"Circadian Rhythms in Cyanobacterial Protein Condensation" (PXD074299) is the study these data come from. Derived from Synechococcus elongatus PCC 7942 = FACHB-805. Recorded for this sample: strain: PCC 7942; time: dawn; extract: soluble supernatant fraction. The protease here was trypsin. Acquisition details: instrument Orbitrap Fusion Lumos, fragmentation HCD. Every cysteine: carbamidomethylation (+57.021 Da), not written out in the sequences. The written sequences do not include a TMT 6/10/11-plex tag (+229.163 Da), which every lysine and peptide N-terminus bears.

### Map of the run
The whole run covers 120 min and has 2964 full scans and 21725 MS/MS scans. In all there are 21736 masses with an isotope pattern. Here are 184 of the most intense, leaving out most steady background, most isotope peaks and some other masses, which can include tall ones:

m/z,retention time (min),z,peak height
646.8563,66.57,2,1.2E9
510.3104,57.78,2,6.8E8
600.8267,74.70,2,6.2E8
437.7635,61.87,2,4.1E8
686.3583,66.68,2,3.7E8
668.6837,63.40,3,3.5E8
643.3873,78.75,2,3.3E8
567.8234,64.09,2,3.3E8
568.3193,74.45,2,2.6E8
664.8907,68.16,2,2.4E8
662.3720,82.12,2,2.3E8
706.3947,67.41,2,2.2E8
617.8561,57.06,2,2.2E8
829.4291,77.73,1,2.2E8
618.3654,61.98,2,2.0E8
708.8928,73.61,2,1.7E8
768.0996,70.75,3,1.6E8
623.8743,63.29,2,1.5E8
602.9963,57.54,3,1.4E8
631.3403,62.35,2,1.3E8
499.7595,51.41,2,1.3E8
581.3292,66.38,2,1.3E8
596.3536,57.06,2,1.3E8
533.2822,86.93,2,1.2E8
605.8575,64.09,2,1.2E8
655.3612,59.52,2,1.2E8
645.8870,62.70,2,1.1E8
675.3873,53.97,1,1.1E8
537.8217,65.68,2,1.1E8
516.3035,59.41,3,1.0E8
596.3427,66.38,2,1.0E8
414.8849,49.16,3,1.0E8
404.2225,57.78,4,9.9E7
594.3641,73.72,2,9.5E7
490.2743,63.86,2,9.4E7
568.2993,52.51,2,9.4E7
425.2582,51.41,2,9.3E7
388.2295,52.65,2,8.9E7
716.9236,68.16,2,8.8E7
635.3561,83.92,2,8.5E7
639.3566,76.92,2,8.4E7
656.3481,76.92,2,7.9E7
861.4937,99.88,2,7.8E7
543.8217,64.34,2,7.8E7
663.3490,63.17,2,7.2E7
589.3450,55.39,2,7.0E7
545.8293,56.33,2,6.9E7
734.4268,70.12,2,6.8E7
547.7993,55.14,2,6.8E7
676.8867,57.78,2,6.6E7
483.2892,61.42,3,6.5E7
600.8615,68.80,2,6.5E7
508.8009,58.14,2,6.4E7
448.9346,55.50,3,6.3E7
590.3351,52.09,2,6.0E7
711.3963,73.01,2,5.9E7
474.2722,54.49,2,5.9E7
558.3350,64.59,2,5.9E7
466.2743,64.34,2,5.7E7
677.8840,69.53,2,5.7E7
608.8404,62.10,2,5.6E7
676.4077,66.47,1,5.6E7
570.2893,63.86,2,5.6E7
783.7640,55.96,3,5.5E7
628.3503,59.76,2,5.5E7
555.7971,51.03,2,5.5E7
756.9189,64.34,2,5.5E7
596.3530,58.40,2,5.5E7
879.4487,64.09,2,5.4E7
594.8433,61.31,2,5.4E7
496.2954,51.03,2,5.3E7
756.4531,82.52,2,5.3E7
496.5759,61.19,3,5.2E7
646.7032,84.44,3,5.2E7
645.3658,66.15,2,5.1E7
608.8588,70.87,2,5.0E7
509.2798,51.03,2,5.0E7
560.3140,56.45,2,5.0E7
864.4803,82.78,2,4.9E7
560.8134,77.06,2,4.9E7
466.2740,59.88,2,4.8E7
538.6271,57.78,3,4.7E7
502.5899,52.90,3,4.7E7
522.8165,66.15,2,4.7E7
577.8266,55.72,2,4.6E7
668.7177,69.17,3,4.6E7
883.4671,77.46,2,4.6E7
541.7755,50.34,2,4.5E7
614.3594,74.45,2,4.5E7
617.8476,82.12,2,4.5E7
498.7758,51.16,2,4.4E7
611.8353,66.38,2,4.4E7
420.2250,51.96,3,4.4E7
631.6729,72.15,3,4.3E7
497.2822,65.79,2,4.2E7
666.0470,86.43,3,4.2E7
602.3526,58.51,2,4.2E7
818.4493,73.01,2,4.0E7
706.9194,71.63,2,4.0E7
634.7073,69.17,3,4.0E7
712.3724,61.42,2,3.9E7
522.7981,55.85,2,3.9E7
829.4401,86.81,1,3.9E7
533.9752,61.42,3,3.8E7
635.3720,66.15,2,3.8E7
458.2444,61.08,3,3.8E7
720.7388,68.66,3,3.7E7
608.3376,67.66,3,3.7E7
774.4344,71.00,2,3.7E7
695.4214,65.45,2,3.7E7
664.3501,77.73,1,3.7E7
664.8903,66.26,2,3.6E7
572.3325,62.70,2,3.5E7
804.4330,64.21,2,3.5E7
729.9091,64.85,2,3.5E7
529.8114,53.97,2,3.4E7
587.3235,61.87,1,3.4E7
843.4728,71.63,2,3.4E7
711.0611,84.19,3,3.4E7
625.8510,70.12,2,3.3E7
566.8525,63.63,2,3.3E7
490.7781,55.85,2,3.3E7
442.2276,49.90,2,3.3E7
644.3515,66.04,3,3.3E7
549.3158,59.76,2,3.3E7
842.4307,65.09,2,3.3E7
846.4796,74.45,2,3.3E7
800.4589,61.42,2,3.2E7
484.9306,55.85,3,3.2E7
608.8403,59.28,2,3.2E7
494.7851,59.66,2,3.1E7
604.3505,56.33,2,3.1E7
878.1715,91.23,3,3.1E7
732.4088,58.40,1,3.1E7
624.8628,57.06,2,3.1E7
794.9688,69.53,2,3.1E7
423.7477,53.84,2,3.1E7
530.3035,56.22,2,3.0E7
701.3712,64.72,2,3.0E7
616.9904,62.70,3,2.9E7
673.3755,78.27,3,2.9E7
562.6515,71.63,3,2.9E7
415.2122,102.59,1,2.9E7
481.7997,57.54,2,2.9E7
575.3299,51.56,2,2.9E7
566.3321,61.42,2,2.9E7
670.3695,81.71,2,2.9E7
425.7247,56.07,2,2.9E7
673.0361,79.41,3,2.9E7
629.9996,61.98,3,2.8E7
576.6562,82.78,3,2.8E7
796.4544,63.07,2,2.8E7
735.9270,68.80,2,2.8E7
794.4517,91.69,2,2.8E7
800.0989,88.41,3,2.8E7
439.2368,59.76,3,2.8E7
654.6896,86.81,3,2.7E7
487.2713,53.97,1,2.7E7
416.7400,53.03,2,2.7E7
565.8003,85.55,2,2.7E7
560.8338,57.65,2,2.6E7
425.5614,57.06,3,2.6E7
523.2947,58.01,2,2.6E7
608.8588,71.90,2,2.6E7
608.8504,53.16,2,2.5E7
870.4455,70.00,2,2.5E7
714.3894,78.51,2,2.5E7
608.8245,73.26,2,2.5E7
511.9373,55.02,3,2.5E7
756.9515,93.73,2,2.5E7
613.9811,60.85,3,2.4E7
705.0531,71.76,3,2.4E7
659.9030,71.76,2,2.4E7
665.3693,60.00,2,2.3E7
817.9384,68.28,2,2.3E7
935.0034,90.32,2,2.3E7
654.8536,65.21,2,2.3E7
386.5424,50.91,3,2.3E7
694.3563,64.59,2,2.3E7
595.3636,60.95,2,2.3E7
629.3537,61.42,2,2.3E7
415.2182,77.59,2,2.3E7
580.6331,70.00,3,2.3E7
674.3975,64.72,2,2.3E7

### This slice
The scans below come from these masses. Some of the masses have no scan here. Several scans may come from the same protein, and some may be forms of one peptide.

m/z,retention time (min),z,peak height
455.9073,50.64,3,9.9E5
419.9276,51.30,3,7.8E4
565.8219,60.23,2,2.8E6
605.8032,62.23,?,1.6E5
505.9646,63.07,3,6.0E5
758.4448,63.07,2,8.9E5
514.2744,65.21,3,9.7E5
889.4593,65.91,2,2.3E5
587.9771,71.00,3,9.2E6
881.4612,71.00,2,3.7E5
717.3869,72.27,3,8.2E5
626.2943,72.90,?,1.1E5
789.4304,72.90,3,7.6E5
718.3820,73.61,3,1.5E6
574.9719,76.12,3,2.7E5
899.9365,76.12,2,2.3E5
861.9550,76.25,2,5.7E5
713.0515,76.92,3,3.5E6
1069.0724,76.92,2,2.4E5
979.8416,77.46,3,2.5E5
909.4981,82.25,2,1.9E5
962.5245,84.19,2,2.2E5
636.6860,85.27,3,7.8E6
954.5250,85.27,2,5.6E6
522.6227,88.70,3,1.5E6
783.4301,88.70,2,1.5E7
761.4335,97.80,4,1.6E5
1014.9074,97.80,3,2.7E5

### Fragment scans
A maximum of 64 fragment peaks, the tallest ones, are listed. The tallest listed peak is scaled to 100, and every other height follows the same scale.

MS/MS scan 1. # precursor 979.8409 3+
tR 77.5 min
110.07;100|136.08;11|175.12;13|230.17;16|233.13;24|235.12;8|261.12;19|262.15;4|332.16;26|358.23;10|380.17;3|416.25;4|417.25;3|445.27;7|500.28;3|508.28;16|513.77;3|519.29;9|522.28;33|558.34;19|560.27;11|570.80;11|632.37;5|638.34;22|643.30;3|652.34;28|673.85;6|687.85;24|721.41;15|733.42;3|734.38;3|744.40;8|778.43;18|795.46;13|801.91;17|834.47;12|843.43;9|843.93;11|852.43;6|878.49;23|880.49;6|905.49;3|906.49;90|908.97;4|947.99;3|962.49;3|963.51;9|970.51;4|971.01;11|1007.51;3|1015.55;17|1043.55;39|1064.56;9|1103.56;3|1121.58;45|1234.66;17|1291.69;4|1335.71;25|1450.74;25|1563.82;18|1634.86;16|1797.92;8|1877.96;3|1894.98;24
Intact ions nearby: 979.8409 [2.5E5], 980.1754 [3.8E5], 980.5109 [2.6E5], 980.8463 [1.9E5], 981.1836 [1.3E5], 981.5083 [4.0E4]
Identified fragments:
* 110.07 = imm. H
* 136.08 = imm. Y
* 175.12 = y1
* 230.17 = tag ion
* 233.13 = internal-PY-CO
* 235.12 = internal-HP
* 261.12 = internal-PY
* 262.15 = y2
* 332.16 = internal-PYA
* 358.23 = b1
* 445.27 = b2
* 519.29 = y5
* 522.28 = b7²⁺
* 558.34 = b3
* 560.27 = internal-PYALD
* 570.80 = b8²⁺
* 632.37 = y6
* 652.34 = b9²⁺
* 687.85 = b10²⁺
* 721.41 = b4
* 733.42 = y7
* 744.40 = b11²⁺
* 778.43 = b5
* 801.91 = b12²⁺
* 834.47 = y8
* 843.43 = b13-H2O²⁺
* 843.93 = b13-H2O²⁺ M+1
* 852.43 = b13²⁺
* 878.49 = a6
* 906.49 = b6
* 908.97 = b14²⁺
* 947.99 = y18²⁺
* 963.51 = y9
* 1007.51 = y19-H2O²⁺
* 1015.55 = a7
* 1043.55 = b7
* 1064.56 = y10
* 1103.56 = y11-H2O
* 1121.58 = y11
* 1234.66 = y12
* 1335.71 = y13
* 1450.74 = y14
* 1563.82 = y15
* 1634.86 = y16
* 1797.92 = y17
* 1877.96 = y18-NH3
* 1894.98 = y18
Likeliest peptide: QSLYGQHPYALDTLGTETTLGSLSR
Conf.: 99%

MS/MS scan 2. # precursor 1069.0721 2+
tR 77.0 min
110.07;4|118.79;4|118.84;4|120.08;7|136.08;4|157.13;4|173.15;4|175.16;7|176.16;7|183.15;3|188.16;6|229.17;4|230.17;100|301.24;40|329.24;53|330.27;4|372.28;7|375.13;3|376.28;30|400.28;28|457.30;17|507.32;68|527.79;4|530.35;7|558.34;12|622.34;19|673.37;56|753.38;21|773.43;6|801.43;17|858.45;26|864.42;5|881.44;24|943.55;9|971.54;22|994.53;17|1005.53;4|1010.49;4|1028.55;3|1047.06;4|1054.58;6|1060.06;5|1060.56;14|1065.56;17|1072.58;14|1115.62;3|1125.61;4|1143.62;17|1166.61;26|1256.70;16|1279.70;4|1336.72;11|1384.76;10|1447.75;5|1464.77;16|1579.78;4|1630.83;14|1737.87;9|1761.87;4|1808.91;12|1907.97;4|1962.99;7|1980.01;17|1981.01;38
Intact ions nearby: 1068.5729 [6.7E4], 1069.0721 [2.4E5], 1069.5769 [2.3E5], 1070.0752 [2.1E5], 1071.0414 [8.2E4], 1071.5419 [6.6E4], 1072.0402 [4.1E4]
Identified fragments:
* 230.17 = tag ion
* 301.24 = a1
* 329.24 = b1
* 372.28 = a2
* 375.13 = internal-QMD
* 376.28 = y1
* 400.28 = b2
* 457.30 = b3
* 507.32 = y2
* 530.35 = a4
* 558.34 = b4
* 622.34 = y3
* 673.37 = b5
* 753.38 = y4
* 773.43 = a6
* 801.43 = b6
* 858.45 = b7
* 864.42 = y5-NH3
* 881.44 = y5
* 943.55 = a8
* 971.54 = b8
* 994.53 = y6
* 1054.58 = b9-H2O
* 1060.06 = precursor-H2O²⁺
* 1060.56 = precursor-NH3²⁺
* 1065.56 = y7
* 1072.58 = b9
* 1115.62 = a10
* 1125.61 = b10-H2O
* 1143.62 = b10
* 1166.61 = y8
* 1256.70 = b11
* 1279.70 = y9
* 1336.72 = y10
* 1384.76 = b12
* 1447.75 = y11-NH3
* 1464.77 = y11
* 1630.83 = b14
* 1737.87 = y14
* 1761.87 = b15
* 1808.91 = y15
Likeliest peptide: VAGTDQGITALQMDMK
Conf.: 99%

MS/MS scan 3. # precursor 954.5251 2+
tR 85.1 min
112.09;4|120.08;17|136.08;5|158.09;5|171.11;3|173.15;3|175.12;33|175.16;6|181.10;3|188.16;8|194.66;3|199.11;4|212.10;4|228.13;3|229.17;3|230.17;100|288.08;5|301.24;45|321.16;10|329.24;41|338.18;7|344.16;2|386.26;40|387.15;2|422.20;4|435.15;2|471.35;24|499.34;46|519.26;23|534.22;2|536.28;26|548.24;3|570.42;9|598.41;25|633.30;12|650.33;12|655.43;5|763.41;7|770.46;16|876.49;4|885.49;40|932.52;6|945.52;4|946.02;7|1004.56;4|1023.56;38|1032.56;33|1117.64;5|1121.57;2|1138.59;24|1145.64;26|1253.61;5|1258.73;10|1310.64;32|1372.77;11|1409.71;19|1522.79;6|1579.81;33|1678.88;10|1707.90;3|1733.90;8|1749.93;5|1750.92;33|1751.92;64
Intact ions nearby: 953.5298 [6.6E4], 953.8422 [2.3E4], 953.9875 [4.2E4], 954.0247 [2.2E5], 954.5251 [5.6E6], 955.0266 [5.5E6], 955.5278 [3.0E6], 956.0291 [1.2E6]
Identified fragments:
* 112.09 = imm. R-NH3
* 120.08 = imm. F
* 136.08 = imm. Y
* 158.09 = y1-NH3
* 171.11 = internal-GL
* 175.12 = y1
* 181.10 = internal-PT-H2O
* 199.11 = internal-PT
* 212.10 = internal-NP
* 228.13 = internal-IN
* 230.17 = tag ion
* 288.08 = internal-GDD
* 301.24 = a1
* 321.16 = y2-NH3
* 329.24 = b1
* 338.18 = y2
* 386.26 = b2
* 387.15 = internal-VGDD
* 422.20 = y3-NH3
* 435.15 = internal-GDDF
* 471.35 = a3
* 499.34 = b3
* 519.26 = y4-NH3
* 536.28 = y4
* 570.42 = a4
* 598.41 = b4
* 633.30 = y5-NH3
* 650.33 = y5
* 655.43 = b5
* 763.41 = y6
* 770.46 = b6
* 876.49 = y7
* 885.49 = b7
* 945.52 = precursor-H2O²⁺
* 946.02 = precursor-NH3²⁺
* 1004.56 = a8
* 1023.56 = y8
* 1032.56 = b8
* 1117.64 = a9
* 1121.57 = y9-NH3
* 1138.59 = y9
* 1145.64 = b9
* 1253.61 = y10
* 1258.73 = b10
* 1310.64 = y11
* 1372.77 = b11
* 1409.71 = y12
* 1522.79 = y13
* 1579.81 = y14
Likeliest peptide: VGLVGDDFIINPTYR
Conf.: 99%

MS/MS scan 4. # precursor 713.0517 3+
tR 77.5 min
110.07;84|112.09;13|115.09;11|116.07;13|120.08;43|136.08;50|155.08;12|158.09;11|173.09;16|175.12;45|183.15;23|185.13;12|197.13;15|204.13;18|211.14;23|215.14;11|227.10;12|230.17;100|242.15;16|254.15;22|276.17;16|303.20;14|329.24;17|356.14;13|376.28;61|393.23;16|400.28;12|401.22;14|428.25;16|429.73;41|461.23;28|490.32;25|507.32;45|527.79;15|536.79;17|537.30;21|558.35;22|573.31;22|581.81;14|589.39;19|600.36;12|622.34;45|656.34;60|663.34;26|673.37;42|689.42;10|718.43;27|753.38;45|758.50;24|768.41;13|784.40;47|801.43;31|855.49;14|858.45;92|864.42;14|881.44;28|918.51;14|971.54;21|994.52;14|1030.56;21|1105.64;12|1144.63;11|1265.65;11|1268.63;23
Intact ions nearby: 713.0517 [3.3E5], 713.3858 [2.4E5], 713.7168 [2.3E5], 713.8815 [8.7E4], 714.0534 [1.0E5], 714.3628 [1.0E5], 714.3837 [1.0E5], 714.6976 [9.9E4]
Same neutral mass as scan 2, in a different charge state. Shared peaks include that scan's b7, b8, y1, y2, y3, y4, y5 and y6.
Identified fragments:
* 230.17 = tag ion
* 329.24 = b1
* 376.28 = y1
* 400.28 = b2
* 507.32 = y2
* 558.35 = b4
* 622.34 = y3
* 673.37 = b5
* 753.38 = y4
* 784.40 = b6-NH3
* 801.43 = b6
* 858.45 = b7
* 864.42 = y5-NH3
* 881.44 = y5
* 971.54 = b8
* 994.52 = y6
Likeliest peptide: VAGTDQGITALQMDMK
Conf.: 99%

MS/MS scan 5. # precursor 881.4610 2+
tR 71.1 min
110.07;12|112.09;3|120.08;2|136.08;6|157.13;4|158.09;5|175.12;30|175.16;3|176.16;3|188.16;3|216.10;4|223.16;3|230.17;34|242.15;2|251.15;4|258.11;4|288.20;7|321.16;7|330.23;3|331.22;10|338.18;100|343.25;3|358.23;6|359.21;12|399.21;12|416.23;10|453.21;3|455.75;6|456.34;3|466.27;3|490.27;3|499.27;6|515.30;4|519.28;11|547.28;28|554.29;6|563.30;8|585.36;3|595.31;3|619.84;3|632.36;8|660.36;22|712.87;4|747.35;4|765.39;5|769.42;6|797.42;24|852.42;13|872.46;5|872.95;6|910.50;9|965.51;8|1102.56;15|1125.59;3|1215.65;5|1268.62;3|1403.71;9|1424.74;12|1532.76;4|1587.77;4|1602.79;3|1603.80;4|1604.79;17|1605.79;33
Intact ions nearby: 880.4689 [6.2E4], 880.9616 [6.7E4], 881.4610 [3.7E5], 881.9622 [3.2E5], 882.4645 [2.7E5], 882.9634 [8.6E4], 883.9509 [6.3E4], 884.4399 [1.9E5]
Identified fragments:
* 110.07 = imm. H
* 112.09 = imm. R-NH3
* 136.08 = imm. Y
* 158.09 = y1-NH3
* 175.12 = y1
* 216.10 = internal-SQ
* 223.16 = internal-IH-CO
* 230.17 = tag ion
* 242.15 = internal-QI
* 251.15 = internal-IH
* 321.16 = y2-NH3
* 331.22 = a1
* 338.18 = y2
* 359.21 = b1
* 416.23 = b2
* 453.21 = y3
* 455.75 = b6²⁺
* 490.27 = b7-H2O²⁺
* 499.27 = b7²⁺
* 519.28 = a3
* 547.28 = b3
* 554.29 = b8-H2O²⁺
* 563.30 = b8²⁺
* 619.84 = b9²⁺
* 632.36 = a4
* 660.36 = b4
* 712.87 = b11²⁺
* 765.39 = y6
* 769.42 = a5
* 797.42 = b5
* 852.42 = y7
* 872.46 = precursor-H2O²⁺
* 872.95 = precursor-NH3²⁺
* 910.50 = b6
* 965.51 = y8
* 1102.56 = y9
* 1125.59 = b8
* 1215.65 = y10
* 1403.71 = y12
* 1424.74 = b11
Likeliest peptide: EGMIHISQIADYR
Conf.: 99%

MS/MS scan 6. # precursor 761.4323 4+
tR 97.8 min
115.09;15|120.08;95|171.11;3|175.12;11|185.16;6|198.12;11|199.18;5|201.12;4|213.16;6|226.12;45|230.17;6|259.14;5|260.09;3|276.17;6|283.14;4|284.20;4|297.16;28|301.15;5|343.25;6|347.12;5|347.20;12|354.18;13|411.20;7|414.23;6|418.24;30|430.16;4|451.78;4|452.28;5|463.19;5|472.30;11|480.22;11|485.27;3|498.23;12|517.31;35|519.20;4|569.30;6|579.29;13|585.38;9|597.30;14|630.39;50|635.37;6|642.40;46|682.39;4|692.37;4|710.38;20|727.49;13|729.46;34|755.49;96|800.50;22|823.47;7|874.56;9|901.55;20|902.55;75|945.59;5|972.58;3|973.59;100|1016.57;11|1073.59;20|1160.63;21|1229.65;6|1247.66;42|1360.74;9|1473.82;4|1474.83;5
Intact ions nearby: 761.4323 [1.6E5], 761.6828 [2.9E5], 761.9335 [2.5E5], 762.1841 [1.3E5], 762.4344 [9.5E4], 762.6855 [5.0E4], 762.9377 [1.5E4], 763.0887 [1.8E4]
Identified fragments:
* 120.08 = imm. F
* 171.11 = internal-LG
* 175.12 = y1
* 185.16 = internal-VL-CO
* 198.12 = internal-PQ-CO
* 201.12 = internal-IS
* 213.16 = internal-VL
* 226.12 = internal-PQ
* 230.17 = tag ion
* 259.14 = y2-NH3
* 260.09 = internal-SGD
* 276.17 = y2
* 284.20 = internal-LGL
* 297.16 = internal-APQ
* 301.15 = internal-GGSV
* 343.25 = b1
* 347.12 = internal-SSGD
* 347.20 = y3
* 354.18 = internal-PQAG
* 411.20 = internal-PQAGG
* 418.24 = y4
* 472.30 = b2
* 498.23 = internal-PQAGGS
* 517.31 = y5
* 585.38 = b3
* 630.39 = y6
* 642.40 = b4
* 727.49 = a5
* 729.46 = y7
* 755.49 = b5
* 800.50 = y8
* 874.56 = a6
* 901.55 = y9
* 902.55 = b6
* 945.59 = a7
* 973.59 = b7
* 1016.57 = y10
* 1073.59 = y11
* 1160.63 = y12
* 1247.66 = y13
* 1360.74 = y14
* 1473.82 = y15
* 1474.83 = y15 M+1
Likeliest peptide: LELGLFAPQAGGSVLISSGDTAVLVAATR
Conf.: 99%

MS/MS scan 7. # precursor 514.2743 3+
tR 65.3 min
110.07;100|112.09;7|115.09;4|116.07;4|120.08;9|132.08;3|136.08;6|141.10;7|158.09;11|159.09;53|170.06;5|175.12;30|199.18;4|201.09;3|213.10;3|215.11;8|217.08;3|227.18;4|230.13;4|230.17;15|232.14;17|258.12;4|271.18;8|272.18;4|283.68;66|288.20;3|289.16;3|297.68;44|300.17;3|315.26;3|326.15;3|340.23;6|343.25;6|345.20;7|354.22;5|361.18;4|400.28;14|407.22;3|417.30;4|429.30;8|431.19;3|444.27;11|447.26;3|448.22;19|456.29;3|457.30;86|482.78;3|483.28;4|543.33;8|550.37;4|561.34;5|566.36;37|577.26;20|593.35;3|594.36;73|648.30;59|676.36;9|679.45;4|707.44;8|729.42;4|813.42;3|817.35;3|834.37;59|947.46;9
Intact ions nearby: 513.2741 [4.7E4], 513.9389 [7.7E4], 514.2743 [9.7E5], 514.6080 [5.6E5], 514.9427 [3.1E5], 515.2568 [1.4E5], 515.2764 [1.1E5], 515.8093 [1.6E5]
Identified fragments:
* 110.07 = imm. H
* 112.09 = imm. R-NH3
* 158.09 = y1-NH3
* 159.09 = imm. W
* 175.12 = y1
* 201.09 = internal-AE
* 215.11 = y2-NH3
* 217.08 = internal-ES
* 230.13 = internal-WA-CO
* 230.17 = tag ion
* 232.14 = y2
* 258.12 = internal-WA
* 272.18 = internal-IW-CO
* 297.68 = b4²⁺
* 300.17 = internal-IW
* 315.26 = a1
* 343.25 = b1
* 354.22 = b5²⁺
* 361.18 = y3
* 400.28 = b2
* 429.30 = a3
* 431.19 = y4-NH3
* 447.26 = b6²⁺
* 448.22 = y4
* 457.30 = b3
* 482.78 = b7²⁺
* 483.28 = b7²⁺ M+1
* 566.36 = a4
* 577.26 = y5
* 594.36 = b4
* 648.30 = y6
* 679.45 = a5
* 707.44 = b5
* 817.35 = y7-NH3
* 834.37 = y7
* 947.46 = y8
Likeliest peptide: LGGHIWAESEGR
Conf.: 99%

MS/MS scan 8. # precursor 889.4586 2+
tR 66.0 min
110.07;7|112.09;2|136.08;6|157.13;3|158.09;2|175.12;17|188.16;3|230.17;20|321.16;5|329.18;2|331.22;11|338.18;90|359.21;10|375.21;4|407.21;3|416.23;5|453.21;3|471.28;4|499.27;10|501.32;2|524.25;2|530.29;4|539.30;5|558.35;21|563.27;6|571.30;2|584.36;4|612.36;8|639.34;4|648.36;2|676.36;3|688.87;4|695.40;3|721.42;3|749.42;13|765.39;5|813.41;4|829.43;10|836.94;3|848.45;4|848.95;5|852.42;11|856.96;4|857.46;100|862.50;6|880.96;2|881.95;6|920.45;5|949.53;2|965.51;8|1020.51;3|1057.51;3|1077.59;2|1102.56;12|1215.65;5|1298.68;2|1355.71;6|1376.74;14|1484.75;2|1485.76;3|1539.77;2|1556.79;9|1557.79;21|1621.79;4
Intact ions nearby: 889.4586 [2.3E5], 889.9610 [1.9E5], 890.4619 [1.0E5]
Relative to scan 5, this peptide measures about 16.00 Da heavier. Recurring here: scan 5's y1, y2, y3, y6, y7, y8, y9 and y10. Moved by the same mass, divided by the ion's charge: scan 5's b3 to 563.27, b4 to 676.36, b5 to 813.41, b8²⁺ to 571.30.
Identified fragments:
* 110.07 = imm. H
* 112.09 = imm. R-NH3
* 136.08 = imm. Y
* 158.09 = y1-NH3
* 175.12 = y1
* 230.17 = tag ion
* 321.16 = y2-NH3
* 329.18 = internal-ISQ
* 331.22 = a1
* 338.18 = y2
* 359.21 = b1
* 416.23 = b2
* 453.21 = y3
* 499.27 = b3-CH4SO
* 524.25 = y4
* 563.27 = b3
* 571.30 = b8²⁺
* 612.36 = b4-CH4SO
* 648.36 = a4
* 676.36 = b4
* 749.42 = b5-CH4SO
* 765.39 = y6
* 813.41 = b5
* 852.42 = y7
* 857.46 = precursor-CH4SO²⁺
* 862.50 = b6-CH4SO
* 949.53 = b7-CH4SO
* 965.51 = y8
* 1077.59 = b8-CH4SO
* 1102.56 = y9
* 1215.65 = y10
* 1298.68 = y11-CH4SO
* 1355.71 = y12-CH4SO
* 1376.74 = b11-CH4SO
Likeliest peptide: EGM[Oxidation]IHISQIADYR
Conf.: 99%

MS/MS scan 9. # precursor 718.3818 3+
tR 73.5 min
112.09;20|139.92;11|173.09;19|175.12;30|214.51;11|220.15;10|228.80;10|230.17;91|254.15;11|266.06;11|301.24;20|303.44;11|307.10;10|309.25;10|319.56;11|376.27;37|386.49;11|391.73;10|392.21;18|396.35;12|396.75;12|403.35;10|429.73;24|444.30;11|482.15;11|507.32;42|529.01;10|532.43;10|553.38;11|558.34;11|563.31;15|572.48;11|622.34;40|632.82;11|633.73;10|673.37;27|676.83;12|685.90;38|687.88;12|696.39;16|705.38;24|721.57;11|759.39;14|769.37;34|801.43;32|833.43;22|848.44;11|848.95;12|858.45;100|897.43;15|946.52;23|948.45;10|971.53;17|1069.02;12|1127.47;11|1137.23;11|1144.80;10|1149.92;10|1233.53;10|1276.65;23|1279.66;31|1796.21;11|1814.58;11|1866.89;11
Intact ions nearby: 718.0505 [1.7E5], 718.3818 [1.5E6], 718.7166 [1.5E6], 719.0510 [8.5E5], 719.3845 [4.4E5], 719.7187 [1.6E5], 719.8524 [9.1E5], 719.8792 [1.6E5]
Compared with scan 4, this peptide measures about 15.99 Da heavier. The peaks in common include scan 4's b4, b5, b6, b7, b8, y1, y2 and y3. Moved by the same mass: scan 4's y4 to 769.37, y5 to 897.43.
Identified fragments:
* 230.17 = tag ion
* 301.24 = a1
* 376.27 = y1
* 507.32 = y2
* 558.34 = b4
* 622.34 = y3
* 673.37 = b5
* 705.38 = y4-CH4SO
* 769.37 = y4
* 801.43 = b6
* 833.43 = y5-CH4SO
* 858.45 = b7
* 897.43 = y5
* 946.52 = y6-CH4SO
* 971.53 = b8
Likeliest peptide: VAGTDQGITALQM[Oxidation]DMK
Conf.: 99%

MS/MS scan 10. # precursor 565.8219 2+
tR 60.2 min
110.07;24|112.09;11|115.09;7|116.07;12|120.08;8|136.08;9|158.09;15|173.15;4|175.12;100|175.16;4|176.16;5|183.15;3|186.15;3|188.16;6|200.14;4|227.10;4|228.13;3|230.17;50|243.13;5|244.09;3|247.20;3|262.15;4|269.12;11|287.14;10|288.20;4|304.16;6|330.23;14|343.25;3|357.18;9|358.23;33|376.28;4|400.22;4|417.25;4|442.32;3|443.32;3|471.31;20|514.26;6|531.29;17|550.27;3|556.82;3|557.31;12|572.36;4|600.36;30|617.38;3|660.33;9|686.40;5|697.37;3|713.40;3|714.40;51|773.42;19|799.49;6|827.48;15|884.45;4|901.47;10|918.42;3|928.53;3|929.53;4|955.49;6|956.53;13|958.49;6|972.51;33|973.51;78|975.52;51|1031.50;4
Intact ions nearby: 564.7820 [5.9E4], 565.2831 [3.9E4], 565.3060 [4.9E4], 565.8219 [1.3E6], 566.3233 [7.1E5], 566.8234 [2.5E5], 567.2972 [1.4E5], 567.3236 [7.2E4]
Identified fragments:
* 112.09 = imm. R-NH3
* 158.09 = y1-NH3
* 175.12 = y1
* 200.14 = internal-NL-CO
* 228.13 = internal-NL
* 230.17 = tag ion
* 243.13 = internal-LE
* 244.09 = internal-EN
* 287.14 = y2-NH3
* 304.16 = y2
* 330.23 = a1
* 357.18 = internal-LEN
* 358.23 = b1
* 400.22 = y3-NH3
* 417.25 = y3
* 443.32 = a2
* 471.31 = b2
* 514.26 = y4-NH3
* 531.29 = y4
* 556.82 = precursor-H2O²⁺
* 557.31 = precursor-NH3²⁺
* 572.36 = a3
* 600.36 = b3
* 660.33 = y5
* 686.40 = a4
* 697.37 = b4-NH3
* 714.40 = b4
* 773.42 = y6
* 799.49 = a5
* 827.48 = b5
* 928.53 = a6
* 929.53 = a6 M+1
* 956.53 = b6
Likeliest peptide: QLENLER
Conf.: 99%

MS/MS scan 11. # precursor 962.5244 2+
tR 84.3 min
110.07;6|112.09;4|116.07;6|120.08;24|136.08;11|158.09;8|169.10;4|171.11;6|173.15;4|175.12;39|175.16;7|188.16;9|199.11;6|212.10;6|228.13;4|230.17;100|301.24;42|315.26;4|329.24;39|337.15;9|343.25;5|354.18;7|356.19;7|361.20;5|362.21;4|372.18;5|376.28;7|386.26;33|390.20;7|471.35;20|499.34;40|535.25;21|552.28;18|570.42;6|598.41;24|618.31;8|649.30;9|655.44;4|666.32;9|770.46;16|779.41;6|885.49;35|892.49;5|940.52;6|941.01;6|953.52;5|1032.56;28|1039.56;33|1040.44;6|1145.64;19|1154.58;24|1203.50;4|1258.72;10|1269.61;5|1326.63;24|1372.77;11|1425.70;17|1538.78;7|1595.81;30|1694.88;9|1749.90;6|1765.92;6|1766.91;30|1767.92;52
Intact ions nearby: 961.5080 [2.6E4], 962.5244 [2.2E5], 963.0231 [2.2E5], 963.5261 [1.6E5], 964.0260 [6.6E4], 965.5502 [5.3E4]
Identified fragments:
* 112.09 = imm. R-NH3
* 120.08 = imm. F
* 136.08 = imm. Y
* 158.09 = y1-NH3
* 171.11 = internal-GL
* 175.12 = y1
* 228.13 = internal-IN
* 230.17 = tag ion
* 301.24 = a1
* 329.24 = b1
* 386.26 = b2
* 471.35 = a3
* 499.34 = b3
* 535.25 = y4-NH3
* 552.28 = y4
* 570.42 = a4
* 598.41 = b4
* 649.30 = y5-NH3
* 655.44 = b5
* 666.32 = y5
* 770.46 = b6
* 779.41 = y6
* 885.49 = b7
* 892.49 = y7
* 953.52 = precursor-H2O²⁺
* 1032.56 = b8
* 1039.56 = y8
* 1145.64 = b9
* 1154.58 = y9
* 1258.72 = b10
* 1269.61 = y10
* 1326.63 = y11
* 1372.77 = b11
* 1425.70 = y12
* 1538.78 = y13
* 1595.81 = y14
Likeliest peptide: VGLVGDDFIINP[Oxidation]TYR
Conf.: 25%
Not ruled out: something unlisted, 75%

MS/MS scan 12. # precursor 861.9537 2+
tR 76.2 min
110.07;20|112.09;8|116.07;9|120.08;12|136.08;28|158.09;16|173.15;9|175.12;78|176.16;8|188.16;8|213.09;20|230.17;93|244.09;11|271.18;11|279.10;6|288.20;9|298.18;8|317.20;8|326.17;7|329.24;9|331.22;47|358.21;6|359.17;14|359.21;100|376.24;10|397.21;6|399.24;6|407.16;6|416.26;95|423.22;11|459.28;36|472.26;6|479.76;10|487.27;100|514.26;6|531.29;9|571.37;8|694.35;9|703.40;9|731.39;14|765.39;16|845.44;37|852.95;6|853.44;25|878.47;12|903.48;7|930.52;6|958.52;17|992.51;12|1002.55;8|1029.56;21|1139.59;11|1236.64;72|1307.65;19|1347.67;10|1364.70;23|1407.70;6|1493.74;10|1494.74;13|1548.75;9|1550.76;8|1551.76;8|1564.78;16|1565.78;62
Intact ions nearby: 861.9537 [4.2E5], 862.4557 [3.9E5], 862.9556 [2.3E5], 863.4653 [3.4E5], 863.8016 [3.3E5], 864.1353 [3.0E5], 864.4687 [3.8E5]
Identified fragments:
* 112.09 = imm. R-NH3
* 120.08 = imm. F
* 136.08 = imm. Y
* 158.09 = y1-NH3
* 175.12 = y1
* 230.17 = tag ion
* 244.09 = internal-DQ
* 271.18 = y2-NH3
* 279.10 = internal-YD
* 288.20 = y2
* 331.22 = a1
* 359.17 = internal-PFN
* 359.21 = b1
* 399.24 = y3-NH3
* 407.16 = internal-YDQ
* 416.26 = y3
* 459.28 = a2
* 472.26 = internal-PFNL
* 487.27 = b2
* 514.26 = y4-NH3
* 531.29 = y4
* 694.35 = y5
* 703.40 = a4
* 731.39 = b4
* 765.39 = y6
* 845.44 = b5
* 852.95 = precursor-H2O²⁺
* 853.44 = precursor-NH3²⁺
* 878.47 = y7
* 930.52 = a6
* 958.52 = b6
* 992.51 = y8
* 1029.56 = b7
* 1139.59 = y9
* 1236.64 = y10
* 1307.65 = b9
* 1347.67 = y11-NH3
* 1364.70 = y11
Likeliest peptide: EQPFNLAYDQLR
Conf.: 99%

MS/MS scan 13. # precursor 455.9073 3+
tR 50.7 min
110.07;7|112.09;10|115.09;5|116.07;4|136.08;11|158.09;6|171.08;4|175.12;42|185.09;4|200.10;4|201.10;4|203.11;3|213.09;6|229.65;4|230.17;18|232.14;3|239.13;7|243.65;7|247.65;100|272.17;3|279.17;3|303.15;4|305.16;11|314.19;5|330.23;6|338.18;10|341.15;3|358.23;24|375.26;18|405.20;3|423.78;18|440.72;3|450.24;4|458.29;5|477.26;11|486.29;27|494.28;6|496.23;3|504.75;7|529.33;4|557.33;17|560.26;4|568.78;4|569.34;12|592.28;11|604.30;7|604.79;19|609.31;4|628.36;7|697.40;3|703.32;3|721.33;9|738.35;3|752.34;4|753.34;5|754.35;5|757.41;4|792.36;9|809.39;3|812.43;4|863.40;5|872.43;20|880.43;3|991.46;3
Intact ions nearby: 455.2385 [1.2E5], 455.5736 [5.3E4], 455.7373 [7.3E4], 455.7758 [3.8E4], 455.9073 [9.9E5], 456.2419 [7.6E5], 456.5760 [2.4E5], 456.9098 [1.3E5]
Identified fragments:
* 112.09 = imm. R-NH3
* 136.08 = imm. Y
* 158.09 = y1-NH3
* 175.12 = y1
* 200.10 = internal-QA
* 230.17 = tag ion
* 239.13 = y3-NH3²⁺
* 247.65 = y3²⁺
* 305.16 = y4²⁺
* 314.19 = y2-NH3
* 330.23 = a1
* 358.23 = b1
* 405.20 = y6²⁺
* 440.72 = y7²⁺
* 450.24 = precursor-NH3³⁺
* 458.29 = a2
* 477.26 = y3-NH3
* 486.29 = b2
* 494.28 = y3
* 496.23 = y8-NH3²⁺
* 504.75 = y8²⁺
* 529.33 = a3
* 557.33 = b3
* 592.28 = y4-NH3
* 609.31 = y4
* 628.36 = b4
* 721.33 = y5-NH3
* 738.35 = y5
* 757.41 = b5
* 792.36 = y6-NH3
* 809.39 = y6
* 863.40 = y7-NH3
* 872.43 = b6
* 880.43 = y7
* 991.46 = y8-NH3
Likeliest peptide: QQAAEDYRR
Conf.: 99%

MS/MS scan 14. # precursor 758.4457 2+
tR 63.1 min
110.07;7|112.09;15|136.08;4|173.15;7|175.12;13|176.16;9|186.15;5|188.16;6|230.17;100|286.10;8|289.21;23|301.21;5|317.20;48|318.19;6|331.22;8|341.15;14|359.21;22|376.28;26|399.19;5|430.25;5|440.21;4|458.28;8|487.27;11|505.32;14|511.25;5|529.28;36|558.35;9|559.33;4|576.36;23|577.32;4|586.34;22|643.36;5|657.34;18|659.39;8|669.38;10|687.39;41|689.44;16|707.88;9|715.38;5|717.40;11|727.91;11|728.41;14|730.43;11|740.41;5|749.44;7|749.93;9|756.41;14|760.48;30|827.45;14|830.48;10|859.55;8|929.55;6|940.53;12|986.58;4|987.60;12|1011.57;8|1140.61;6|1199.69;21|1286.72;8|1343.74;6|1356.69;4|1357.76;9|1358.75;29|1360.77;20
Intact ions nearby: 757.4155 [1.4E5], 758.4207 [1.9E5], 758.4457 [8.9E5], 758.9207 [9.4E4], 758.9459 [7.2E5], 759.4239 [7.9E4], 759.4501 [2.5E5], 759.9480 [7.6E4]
Identified fragments:
* 230.17 = tag ion
* 289.21 = a1
* 317.20 = b1
* 341.15 = internal-PDQ
* 376.28 = y1
* 440.21 = internal-PDQV
* 505.32 = y2
* 511.25 = internal-PDQVA
* 529.28 = b3
* 558.35 = y3-H2O
* 559.33 = y3-NH3
* 576.36 = y3
* 657.34 = b4
* 689.44 = y4
* 728.41 = a5
* 749.44 = precursor-H2O²⁺
* 749.93 = precursor-NH3²⁺
* 756.41 = b5
* 760.48 = y5
* 827.45 = b6
* 859.55 = y6
* 940.53 = b7
* 987.60 = y7
* 1011.57 = b8
* 1140.61 = b9
* 1199.69 = y9
Likeliest peptide: SPDQVALAEK
Conf.: 99%

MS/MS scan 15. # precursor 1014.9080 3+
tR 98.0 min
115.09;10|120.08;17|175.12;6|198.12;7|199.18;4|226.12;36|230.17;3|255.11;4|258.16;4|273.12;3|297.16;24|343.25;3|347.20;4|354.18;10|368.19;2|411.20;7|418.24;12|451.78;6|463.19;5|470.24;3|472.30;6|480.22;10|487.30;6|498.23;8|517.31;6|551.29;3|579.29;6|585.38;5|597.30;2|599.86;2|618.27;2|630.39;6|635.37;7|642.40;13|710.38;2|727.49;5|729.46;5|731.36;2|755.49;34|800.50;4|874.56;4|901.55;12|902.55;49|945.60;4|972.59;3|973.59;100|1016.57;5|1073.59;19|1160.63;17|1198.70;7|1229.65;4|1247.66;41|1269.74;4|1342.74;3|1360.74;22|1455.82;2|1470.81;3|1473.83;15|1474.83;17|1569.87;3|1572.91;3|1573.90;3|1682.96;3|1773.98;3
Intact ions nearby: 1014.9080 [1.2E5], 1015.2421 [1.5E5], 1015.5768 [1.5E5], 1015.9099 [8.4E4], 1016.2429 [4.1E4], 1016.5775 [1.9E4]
Same neutral mass as scan 6, in a different charge state and at about the same time. The peaks in common include that scan's y8, y9, y10, y11, y12, y13, y14 and y15.
Identified fragments:
* 120.08 = imm. F
* 175.12 = y1
* 198.12 = internal-PQ-CO
* 226.12 = internal-PQ
* 230.17 = tag ion
* 258.16 = y2-H2O
* 273.12 = internal-AGGS
* 297.16 = internal-APQ
* 343.25 = b1
* 347.20 = y3
* 354.18 = internal-PQAG
* 368.19 = internal-APQA
* 411.20 = internal-PQAGG
* 418.24 = y4
* 472.30 = b2
* 498.23 = internal-PQAGGS
* 517.31 = y5
* 585.38 = b3
* 630.39 = y6
* 642.40 = b4
* 727.49 = a5
* 729.46 = y7
* 755.49 = b5
* 800.50 = y8
* 874.56 = a6
* 901.55 = y9
* 902.55 = b6
* 945.60 = a7
* 973.59 = b7
* 1016.57 = y10
* 1073.59 = y11
* 1160.63 = y12
* 1198.70 = b9
* 1247.66 = y13
* 1269.74 = b10
* 1342.74 = y14-H2O
* 1360.74 = y14
* 1455.82 = y15-H2O
* 1470.81 = b13
* 1473.83 = y15
* 1474.83 = y15 M+1
* 1569.87 = b14
* 1572.91 = y16
* 1573.90 = y16 M+1
* 1682.96 = b15
* 1773.98 = y19
Likeliest peptide: LELGLFAPQAGGSVLISSGDTAVLVAATR
Conf.: 99%

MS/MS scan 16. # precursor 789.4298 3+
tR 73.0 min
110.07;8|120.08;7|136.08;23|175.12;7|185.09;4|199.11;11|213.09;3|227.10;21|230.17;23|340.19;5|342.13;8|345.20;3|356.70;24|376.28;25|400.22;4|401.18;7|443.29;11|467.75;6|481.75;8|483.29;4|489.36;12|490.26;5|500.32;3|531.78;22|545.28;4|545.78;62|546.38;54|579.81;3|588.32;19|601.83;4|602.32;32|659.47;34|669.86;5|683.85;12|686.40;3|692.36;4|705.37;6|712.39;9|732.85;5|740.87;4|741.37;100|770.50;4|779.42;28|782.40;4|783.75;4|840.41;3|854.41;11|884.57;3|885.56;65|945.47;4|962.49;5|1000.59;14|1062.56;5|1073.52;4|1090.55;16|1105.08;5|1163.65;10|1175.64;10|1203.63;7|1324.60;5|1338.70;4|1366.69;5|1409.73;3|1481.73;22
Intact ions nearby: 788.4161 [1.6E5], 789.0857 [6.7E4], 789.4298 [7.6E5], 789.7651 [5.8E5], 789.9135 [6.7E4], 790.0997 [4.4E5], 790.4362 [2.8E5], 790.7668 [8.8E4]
Identified fragments:
* 136.08 = imm. Y
* 185.09 = internal-PD-CO
* 199.11 = internal-PE-CO
* 213.09 = internal-PD
* 227.10 = internal-PE
* 230.17 = tag ion
* 340.19 = internal-PEL
* 342.13 = internal-DPE
* 356.70 = b4²⁺
* 376.28 = y1
* 400.22 = b5²⁺
* 443.29 = y6²⁺
* 481.75 = b6²⁺
* 483.29 = b2-NH3
* 489.36 = y2
* 500.32 = b2
* 545.78 = b7²⁺
* 546.38 = y3
* 602.32 = b8²⁺
* 659.47 = y4
* 683.85 = b9²⁺
* 712.39 = b4
* 732.85 = b10-NH3²⁺
* 741.37 = b10²⁺
* 770.50 = y5-H2O
* 782.40 = b5-NH3
* 783.75 = precursor-NH3³⁺
* 854.41 = b12²⁺
* 885.56 = y6
* 945.47 = b6-NH3
* 962.49 = b6
* 1000.59 = y7
* 1062.56 = a7
* 1073.52 = b7-NH3
* 1090.55 = b7
* 1163.65 = y8
* 1175.64 = a8
* 1203.63 = b8
* 1338.70 = a9
* 1366.69 = b9
* 1481.73 = b10
Likeliest peptide: NRPDSYQIYDPELGLK
Conf.: 99%

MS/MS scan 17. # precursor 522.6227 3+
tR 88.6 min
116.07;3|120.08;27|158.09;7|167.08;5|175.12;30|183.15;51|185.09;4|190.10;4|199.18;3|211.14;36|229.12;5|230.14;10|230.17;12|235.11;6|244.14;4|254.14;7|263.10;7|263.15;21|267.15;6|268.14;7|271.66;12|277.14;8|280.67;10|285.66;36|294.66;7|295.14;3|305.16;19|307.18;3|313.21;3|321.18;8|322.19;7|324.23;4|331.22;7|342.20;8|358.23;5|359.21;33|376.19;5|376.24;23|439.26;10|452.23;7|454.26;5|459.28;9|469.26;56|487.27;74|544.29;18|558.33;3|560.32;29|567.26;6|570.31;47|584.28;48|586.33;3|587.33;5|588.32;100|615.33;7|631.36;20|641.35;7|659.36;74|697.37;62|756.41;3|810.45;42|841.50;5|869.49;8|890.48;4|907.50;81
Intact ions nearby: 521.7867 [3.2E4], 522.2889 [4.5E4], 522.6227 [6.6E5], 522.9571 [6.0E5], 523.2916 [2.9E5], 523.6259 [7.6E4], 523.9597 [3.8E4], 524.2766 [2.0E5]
Identified fragments:
* 120.08 = imm. F
* 158.09 = y1-NH3
* 175.12 = y1
* 183.15 = internal-PL-CO
* 211.14 = internal-PL
* 229.12 = internal-ID
* 230.17 = tag ion
* 235.11 = internal-DF-CO
* 263.10 = internal-DF
* 267.15 = internal-FF-CO
* 295.14 = internal-FF
* 305.16 = y2-NH3
* 322.19 = y2
* 324.23 = internal-PLI
* 331.22 = a1
* 342.20 = internal-LID
* 359.21 = b1
* 376.19 = internal-IDF
* 439.26 = internal-PLID
* 452.23 = y3-NH3
* 454.26 = y7²⁺
* 459.28 = a2
* 469.26 = y3
* 487.27 = b2
* 560.32 = a3
* 567.26 = y4-NH3
* 570.31 = b3-H2O
* 584.28 = y4
* 586.33 = internal-PLIDF
* 588.32 = b3
* 631.36 = a4
* 641.35 = b4-H2O
* 659.36 = b4
* 697.37 = y5
* 756.41 = b5
* 810.45 = y6
* 841.50 = a6
* 869.49 = b6
* 890.48 = y7-NH3
* 907.50 = y7
Likeliest peptide: EQTAPLIDFFR
Conf.: 99%

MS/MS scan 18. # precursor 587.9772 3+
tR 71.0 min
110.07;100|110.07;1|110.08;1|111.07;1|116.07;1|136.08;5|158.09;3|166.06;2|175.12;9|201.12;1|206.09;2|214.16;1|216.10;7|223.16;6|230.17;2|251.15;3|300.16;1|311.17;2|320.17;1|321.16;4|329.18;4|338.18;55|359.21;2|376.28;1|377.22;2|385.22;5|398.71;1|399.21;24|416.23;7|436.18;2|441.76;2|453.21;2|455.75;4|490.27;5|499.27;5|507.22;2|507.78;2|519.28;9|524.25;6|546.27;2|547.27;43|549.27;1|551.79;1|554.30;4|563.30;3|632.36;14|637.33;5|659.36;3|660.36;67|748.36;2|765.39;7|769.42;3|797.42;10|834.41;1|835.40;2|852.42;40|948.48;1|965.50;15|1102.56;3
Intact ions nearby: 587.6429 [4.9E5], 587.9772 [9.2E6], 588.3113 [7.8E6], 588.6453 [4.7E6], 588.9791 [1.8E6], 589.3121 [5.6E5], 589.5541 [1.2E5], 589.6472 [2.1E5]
The same neutral mass as scan 5, at another charge and at about the same time. Shared peaks include that scan's b8²⁺, y1, y2, y3, y6, y7, y8 and y9.
Identified fragments:
* 110.07 = imm. H
* 136.08 = imm. Y
* 158.09 = y1-NH3
* 175.12 = y1
* 201.12 = internal-IS
* 216.10 = internal-SQ
* 223.16 = internal-IH-CO
* 230.17 = tag ion
* 251.15 = internal-IH
* 300.16 = internal-IAD
* 311.17 = internal-ISQ-H2O
* 320.17 = y2-H2O
* 321.16 = y2-NH3
* 329.18 = internal-ISQ
* 338.18 = y2
* 359.21 = b1
* 399.21 = b5²⁺
* 416.23 = b2
* 436.18 = y3-NH3
* 453.21 = y3
* 455.75 = b6²⁺
* 490.27 = b7-H2O²⁺
* 499.27 = b7²⁺
* 507.22 = y4-NH3
* 519.28 = a3
* 524.25 = y4
* 547.27 = b3
* 551.79 = y9²⁺
* 554.30 = b8-H2O²⁺
* 563.30 = b8²⁺
* 632.36 = a4
* 637.33 = y5
* 660.36 = b4
* 748.36 = y6-NH3
* 765.39 = y6
* 769.42 = a5
* 797.42 = b5
* 834.41 = y7-H2O
* 835.40 = y7-NH3
* 852.42 = y7
* 948.48 = y8-NH3
* 965.50 = y8
* 1102.56 = y9
Likeliest peptide: EGMIHISQIADYR
Conf.: 99%

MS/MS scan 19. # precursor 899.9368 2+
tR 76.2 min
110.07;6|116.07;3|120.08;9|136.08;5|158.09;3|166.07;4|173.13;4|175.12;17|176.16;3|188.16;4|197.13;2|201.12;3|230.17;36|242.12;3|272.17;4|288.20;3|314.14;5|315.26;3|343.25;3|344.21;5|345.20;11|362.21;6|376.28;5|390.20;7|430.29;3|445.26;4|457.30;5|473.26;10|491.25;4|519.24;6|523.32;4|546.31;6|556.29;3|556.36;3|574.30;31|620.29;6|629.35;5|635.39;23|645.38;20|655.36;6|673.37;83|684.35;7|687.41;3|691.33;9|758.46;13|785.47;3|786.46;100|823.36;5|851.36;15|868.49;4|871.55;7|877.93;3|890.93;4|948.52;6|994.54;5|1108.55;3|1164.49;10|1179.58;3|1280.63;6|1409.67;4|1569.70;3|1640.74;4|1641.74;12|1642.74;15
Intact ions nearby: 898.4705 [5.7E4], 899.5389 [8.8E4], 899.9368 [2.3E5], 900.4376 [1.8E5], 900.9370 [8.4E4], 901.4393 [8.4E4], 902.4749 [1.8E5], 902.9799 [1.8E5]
Identified fragments:
* 120.08 = imm. F
* 158.09 = y1-NH3
* 175.12 = y1
* 230.17 = tag ion
* 288.20 = y2
* 314.14 = internal-PTD
* 362.21 = a1
* 390.20 = b1
* 491.25 = a2
* 519.24 = b2
* 620.29 = b3
* 635.39 = y5
* 691.33 = b4
* 823.36 = a5
* 851.36 = b5
* 890.93 = precursor-H2O²⁺
* 948.52 = y8
* 1108.55 = y9
* 1164.49 = b8
* 1179.58 = y10
* 1280.63 = y11
* 1409.67 = y12
Likeliest peptide: CETACPTDFLSIR
Conf.: 99%

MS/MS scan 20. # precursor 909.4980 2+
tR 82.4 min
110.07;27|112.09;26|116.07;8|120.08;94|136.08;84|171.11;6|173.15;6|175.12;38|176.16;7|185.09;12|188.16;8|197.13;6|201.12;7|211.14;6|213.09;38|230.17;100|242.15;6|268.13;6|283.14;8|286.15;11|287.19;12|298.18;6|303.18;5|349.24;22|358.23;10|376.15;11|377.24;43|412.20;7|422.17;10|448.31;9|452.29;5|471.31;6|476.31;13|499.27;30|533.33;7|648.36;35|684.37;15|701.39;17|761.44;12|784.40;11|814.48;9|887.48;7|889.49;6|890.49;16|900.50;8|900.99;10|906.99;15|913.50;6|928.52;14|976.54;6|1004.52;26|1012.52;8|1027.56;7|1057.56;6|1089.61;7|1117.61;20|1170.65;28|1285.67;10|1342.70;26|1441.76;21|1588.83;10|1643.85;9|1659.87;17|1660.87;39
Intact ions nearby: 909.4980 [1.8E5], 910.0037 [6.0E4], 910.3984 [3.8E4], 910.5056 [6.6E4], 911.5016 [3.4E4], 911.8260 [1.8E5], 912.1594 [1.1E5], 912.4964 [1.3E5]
Identified fragments:
* 112.09 = imm. R-NH3
* 120.08 = imm. F
* 175.12 = y1
* 201.12 = internal-SL
* 211.14 = internal-LP
* 230.17 = tag ion
* 242.15 = internal-LQ
* 286.15 = y2-NH3
* 303.18 = y2
* 349.24 = a1
* 377.24 = b1
* 448.31 = a2
* 476.31 = b2
* 533.33 = b3
* 648.36 = b4
* 684.37 = y6-NH3
* 701.39 = y6
* 761.44 = b5
* 814.48 = y7
* 890.49 = b6
* 900.50 = precursor-H2O²⁺
* 900.99 = precursor-NH3²⁺
* 928.52 = y8
* 976.54 = a7
* 1004.52 = b7
* 1057.56 = y9
* 1089.61 = a8
* 1117.61 = b8
* 1170.65 = y10
* 1285.67 = y11
* 1342.70 = y12
* 1441.76 = y13
Likeliest peptide: FVGDLENLPTSLQR
Conf.: 99%

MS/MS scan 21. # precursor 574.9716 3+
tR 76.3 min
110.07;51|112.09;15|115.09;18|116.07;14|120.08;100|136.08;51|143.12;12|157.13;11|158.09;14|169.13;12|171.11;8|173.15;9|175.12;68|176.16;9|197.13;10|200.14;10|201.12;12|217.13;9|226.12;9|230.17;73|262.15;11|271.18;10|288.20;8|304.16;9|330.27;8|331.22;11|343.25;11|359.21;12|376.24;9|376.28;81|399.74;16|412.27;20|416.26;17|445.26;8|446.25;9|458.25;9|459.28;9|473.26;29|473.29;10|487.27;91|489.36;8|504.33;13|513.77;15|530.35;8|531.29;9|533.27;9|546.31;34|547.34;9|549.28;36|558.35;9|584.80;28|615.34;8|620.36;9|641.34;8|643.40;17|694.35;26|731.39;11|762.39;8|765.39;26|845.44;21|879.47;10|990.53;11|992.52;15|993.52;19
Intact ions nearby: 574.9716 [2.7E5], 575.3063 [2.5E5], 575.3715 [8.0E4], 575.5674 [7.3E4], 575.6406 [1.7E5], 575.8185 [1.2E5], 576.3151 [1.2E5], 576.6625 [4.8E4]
The same neutral mass as scan 12, at another charge and at about the same time. Recurring here: that scan's b5, y1, y2, y3, y4, y5, y6 and y8.
Identified fragments:
* 112.09 = imm. R-NH3
* 120.08 = imm. F
* 136.08 = imm. Y
* 158.09 = y1-NH3
* 175.12 = y1
* 230.17 = tag ion
* 271.18 = y2-NH3
* 288.20 = y2
* 331.22 = a1
* 359.21 = b1
* 416.26 = y3
* 446.25 = internal-FNLA
* 459.28 = a2
* 487.27 = b2
* 531.29 = y4
* 694.35 = y5
* 731.39 = b4
* 765.39 = y6
* 845.44 = b5
* 992.52 = y8
* 993.52 = y8 M+1
Likeliest peptide: EQPFNLAYDQLR
Conf.: 99%

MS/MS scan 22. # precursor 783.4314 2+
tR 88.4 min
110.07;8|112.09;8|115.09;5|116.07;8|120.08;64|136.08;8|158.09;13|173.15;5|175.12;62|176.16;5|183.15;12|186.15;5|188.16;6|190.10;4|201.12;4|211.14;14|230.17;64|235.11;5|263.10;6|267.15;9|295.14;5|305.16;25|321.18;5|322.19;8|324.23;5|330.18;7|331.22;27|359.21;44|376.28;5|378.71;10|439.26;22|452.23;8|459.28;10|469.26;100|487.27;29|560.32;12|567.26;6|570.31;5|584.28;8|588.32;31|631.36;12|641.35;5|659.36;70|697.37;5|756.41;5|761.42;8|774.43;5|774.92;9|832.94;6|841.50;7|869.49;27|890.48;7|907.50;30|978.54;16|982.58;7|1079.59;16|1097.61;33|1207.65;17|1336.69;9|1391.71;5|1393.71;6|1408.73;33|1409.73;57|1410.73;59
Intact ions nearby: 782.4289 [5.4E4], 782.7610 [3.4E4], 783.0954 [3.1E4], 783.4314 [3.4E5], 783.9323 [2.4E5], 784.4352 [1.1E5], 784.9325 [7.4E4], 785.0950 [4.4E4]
The same neutral mass as scan 17, in a different charge state and at about the same time. The peaks in common include that scan's b5, b6, y1, y2, y3, y4, y5 and y7.
Identified fragments:
* 112.09 = imm. R-NH3
* 120.08 = imm. F
* 158.09 = y1-NH3
* 175.12 = y1
* 183.15 = internal-PL-CO
* 211.14 = internal-PL
* 230.17 = tag ion
* 235.11 = internal-DF-CO
* 263.10 = internal-DF
* 267.15 = internal-FF-CO
* 295.14 = internal-FF
* 305.16 = y2-NH3
* 322.19 = y2
* 324.23 = internal-PLI
* 331.22 = a1
* 359.21 = b1
* 439.26 = internal-PLID
* 452.23 = y3-NH3
* 459.28 = a2
* 469.26 = y3
* 487.27 = b2
* 560.32 = a3
* 567.26 = y4-NH3
* 570.31 = b3-H2O
* 584.28 = y4
* 588.32 = b3
* 631.36 = a4
* 641.35 = b4-H2O
* 659.36 = b4
* 697.37 = y5
* 756.41 = b5
* 774.43 = precursor-H2O²⁺
* 774.92 = precursor-NH3²⁺
* 841.50 = a6
* 869.49 = b6
* 890.48 = y7-NH3
* 907.50 = y7
* 978.54 = y8
* 982.58 = b7
* 1079.59 = y9
* 1097.61 = b8
* 1207.65 = y10
Likeliest peptide: EQTAPLIDFFR
Conf.: 99%

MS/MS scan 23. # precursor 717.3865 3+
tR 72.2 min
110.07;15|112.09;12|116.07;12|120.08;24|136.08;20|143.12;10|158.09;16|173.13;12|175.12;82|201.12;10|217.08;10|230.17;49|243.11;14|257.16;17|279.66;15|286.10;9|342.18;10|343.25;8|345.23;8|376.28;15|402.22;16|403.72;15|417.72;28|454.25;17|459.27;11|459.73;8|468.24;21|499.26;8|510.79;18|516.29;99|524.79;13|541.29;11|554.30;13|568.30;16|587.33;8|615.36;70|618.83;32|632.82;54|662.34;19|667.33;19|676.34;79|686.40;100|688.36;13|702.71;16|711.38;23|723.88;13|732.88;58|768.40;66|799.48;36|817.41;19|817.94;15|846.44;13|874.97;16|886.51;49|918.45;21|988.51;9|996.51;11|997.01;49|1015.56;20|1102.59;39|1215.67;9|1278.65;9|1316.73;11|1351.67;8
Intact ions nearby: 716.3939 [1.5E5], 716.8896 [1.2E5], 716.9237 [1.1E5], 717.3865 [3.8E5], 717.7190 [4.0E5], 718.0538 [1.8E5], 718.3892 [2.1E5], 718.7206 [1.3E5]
Identified fragments:
* 112.09 = imm. R-NH3
* 120.08 = imm. F
* 158.09 = y1-NH3
* 173.13 = internal-LS-CO
* 175.12 = y1
* 201.12 = internal-LS
* 217.08 = internal-SE
* 230.17 = tag ion
* 243.11 = internal-GGQ
* 257.16 = y2-NH3
* 279.66 = b3²⁺
* 342.18 = internal-VGGQ
* 402.22 = b2
* 417.72 = b5²⁺
* 459.27 = y4
* 459.73 = b6-NH3²⁺
* 468.24 = b6²⁺
* 499.26 = y5-NH3
* 516.29 = y5
* 524.79 = b7²⁺
* 541.29 = b3-NH3
* 568.30 = b8²⁺
* 615.36 = y6
* 632.82 = b9²⁺
* 667.33 = b10-H2O²⁺
* 676.34 = b10²⁺
* 686.40 = y7
* 688.36 = b4-NH3
* 711.38 = precursor-H2O³⁺
* 723.88 = b11-H2O²⁺
* 732.88 = b11²⁺
* 768.40 = b12²⁺
* 799.48 = y8
* 817.41 = b5-NH3
* 817.94 = b13²⁺
* 846.44 = b14²⁺
* 886.51 = y9
* 918.45 = b6-NH3
* 1015.56 = y10
* 1102.59 = y11
* 1215.67 = y12
* 1316.73 = y13
* 1351.67 = b10
Likeliest peptide: GDRFETLSESLAVGGQVR
Conf.: 99%

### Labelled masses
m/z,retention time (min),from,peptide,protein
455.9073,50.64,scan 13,QQAAEDYRR,Nuclease SbcCD subunit C (Q31LN0)
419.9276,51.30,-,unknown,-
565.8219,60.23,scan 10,QLENLER,histidine kinase (Q31KV7)
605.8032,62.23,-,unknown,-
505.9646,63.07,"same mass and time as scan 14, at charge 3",SPDQVALAEK,Uncharacterized protein (Q31M14)
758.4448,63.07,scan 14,SPDQVALAEK,Uncharacterized protein (Q31M14)
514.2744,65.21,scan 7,LGGHIWAESEGR,histidine kinase (Q31KV7)
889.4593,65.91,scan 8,EGM[Oxidation]IHISQIADYR,pnp
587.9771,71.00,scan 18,EGMIHISQIADYR,pnp
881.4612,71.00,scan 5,EGMIHISQIADYR,pnp
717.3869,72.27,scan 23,GDRFETLSESLAVGGQVR,Uncharacterized protein (Q31M14)
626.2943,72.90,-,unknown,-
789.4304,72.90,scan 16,NRPDSYQIYDPELGLK,Nuclease SbcCD subunit C (Q31LN0)
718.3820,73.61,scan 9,VAGTDQGITALQM[Oxidation]DMK,pnp
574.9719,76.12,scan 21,EQPFNLAYDQLR,Processing protease (Q31NW3)
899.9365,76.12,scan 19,CETACPTDFLSIR,psaC
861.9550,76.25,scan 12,EQPFNLAYDQLR,Processing protease (Q31NW3)
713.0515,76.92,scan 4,VAGTDQGITALQMDMK,pnp
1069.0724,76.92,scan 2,VAGTDQGITALQMDMK,pnp
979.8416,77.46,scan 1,QSLYGQHPYALDTLGTETTLGSLSR,Processing protease (Q31NW3)
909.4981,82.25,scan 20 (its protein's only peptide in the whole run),FVGDLENLPTSLQR,Isoprenyl transferase (Q31RM3) (rests on one peptide)
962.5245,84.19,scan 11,VGLVGDDFIINP[Oxidation]TYR (only a guess),"pnp, if the peptide is right"
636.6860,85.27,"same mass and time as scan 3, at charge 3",VGLVGDDFIINPTYR,pnp
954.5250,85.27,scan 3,VGLVGDDFIINPTYR,pnp
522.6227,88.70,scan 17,EQTAPLIDFFR,adk
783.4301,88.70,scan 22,EQTAPLIDFFR,adk
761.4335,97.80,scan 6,LELGLFAPQAGGSVLISSGDTAVLVAATR,pnp
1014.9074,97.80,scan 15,LELGLFAPQAGGSVLISSGDTAVLVAATR,pnp

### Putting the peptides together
- Scans 1, 12 and 21: 2 peptides of Processing protease (Synpcc7942_1226, Q31NW3). These scans cover residues 139-175 of its 421 residues.
- Scans 2, 3, 4, 5, 6, 8, 9, 15 and 18: 4 peptides of Polyribonucleotide nucleotidyltransferase (pnp, Q31KE9). These scans cover residues 17-45, 152-166, 504-519 and 655-667 of its 716 residues. Scan 11 may belong here too.
- Scans 7 and 10: 2 peptides of histidine kinase (Synpcc7942_2282, Q31KV7). These scans cover residues 392-398 and 602-613 of its 637 residues.
- Scans 13 and 16: 2 peptides of Nuclease SbcCD subunit C (Synpcc7942_2009, Q31LN0). These scans cover residues 91-106 and 659-667 of its 922 residues.
- Scans 14 and 23: 2 peptides of Uncharacterized protein (Synpcc7942_1875, Q31M14). These scans cover residues 42-59 and 116-125 of its 466 residues.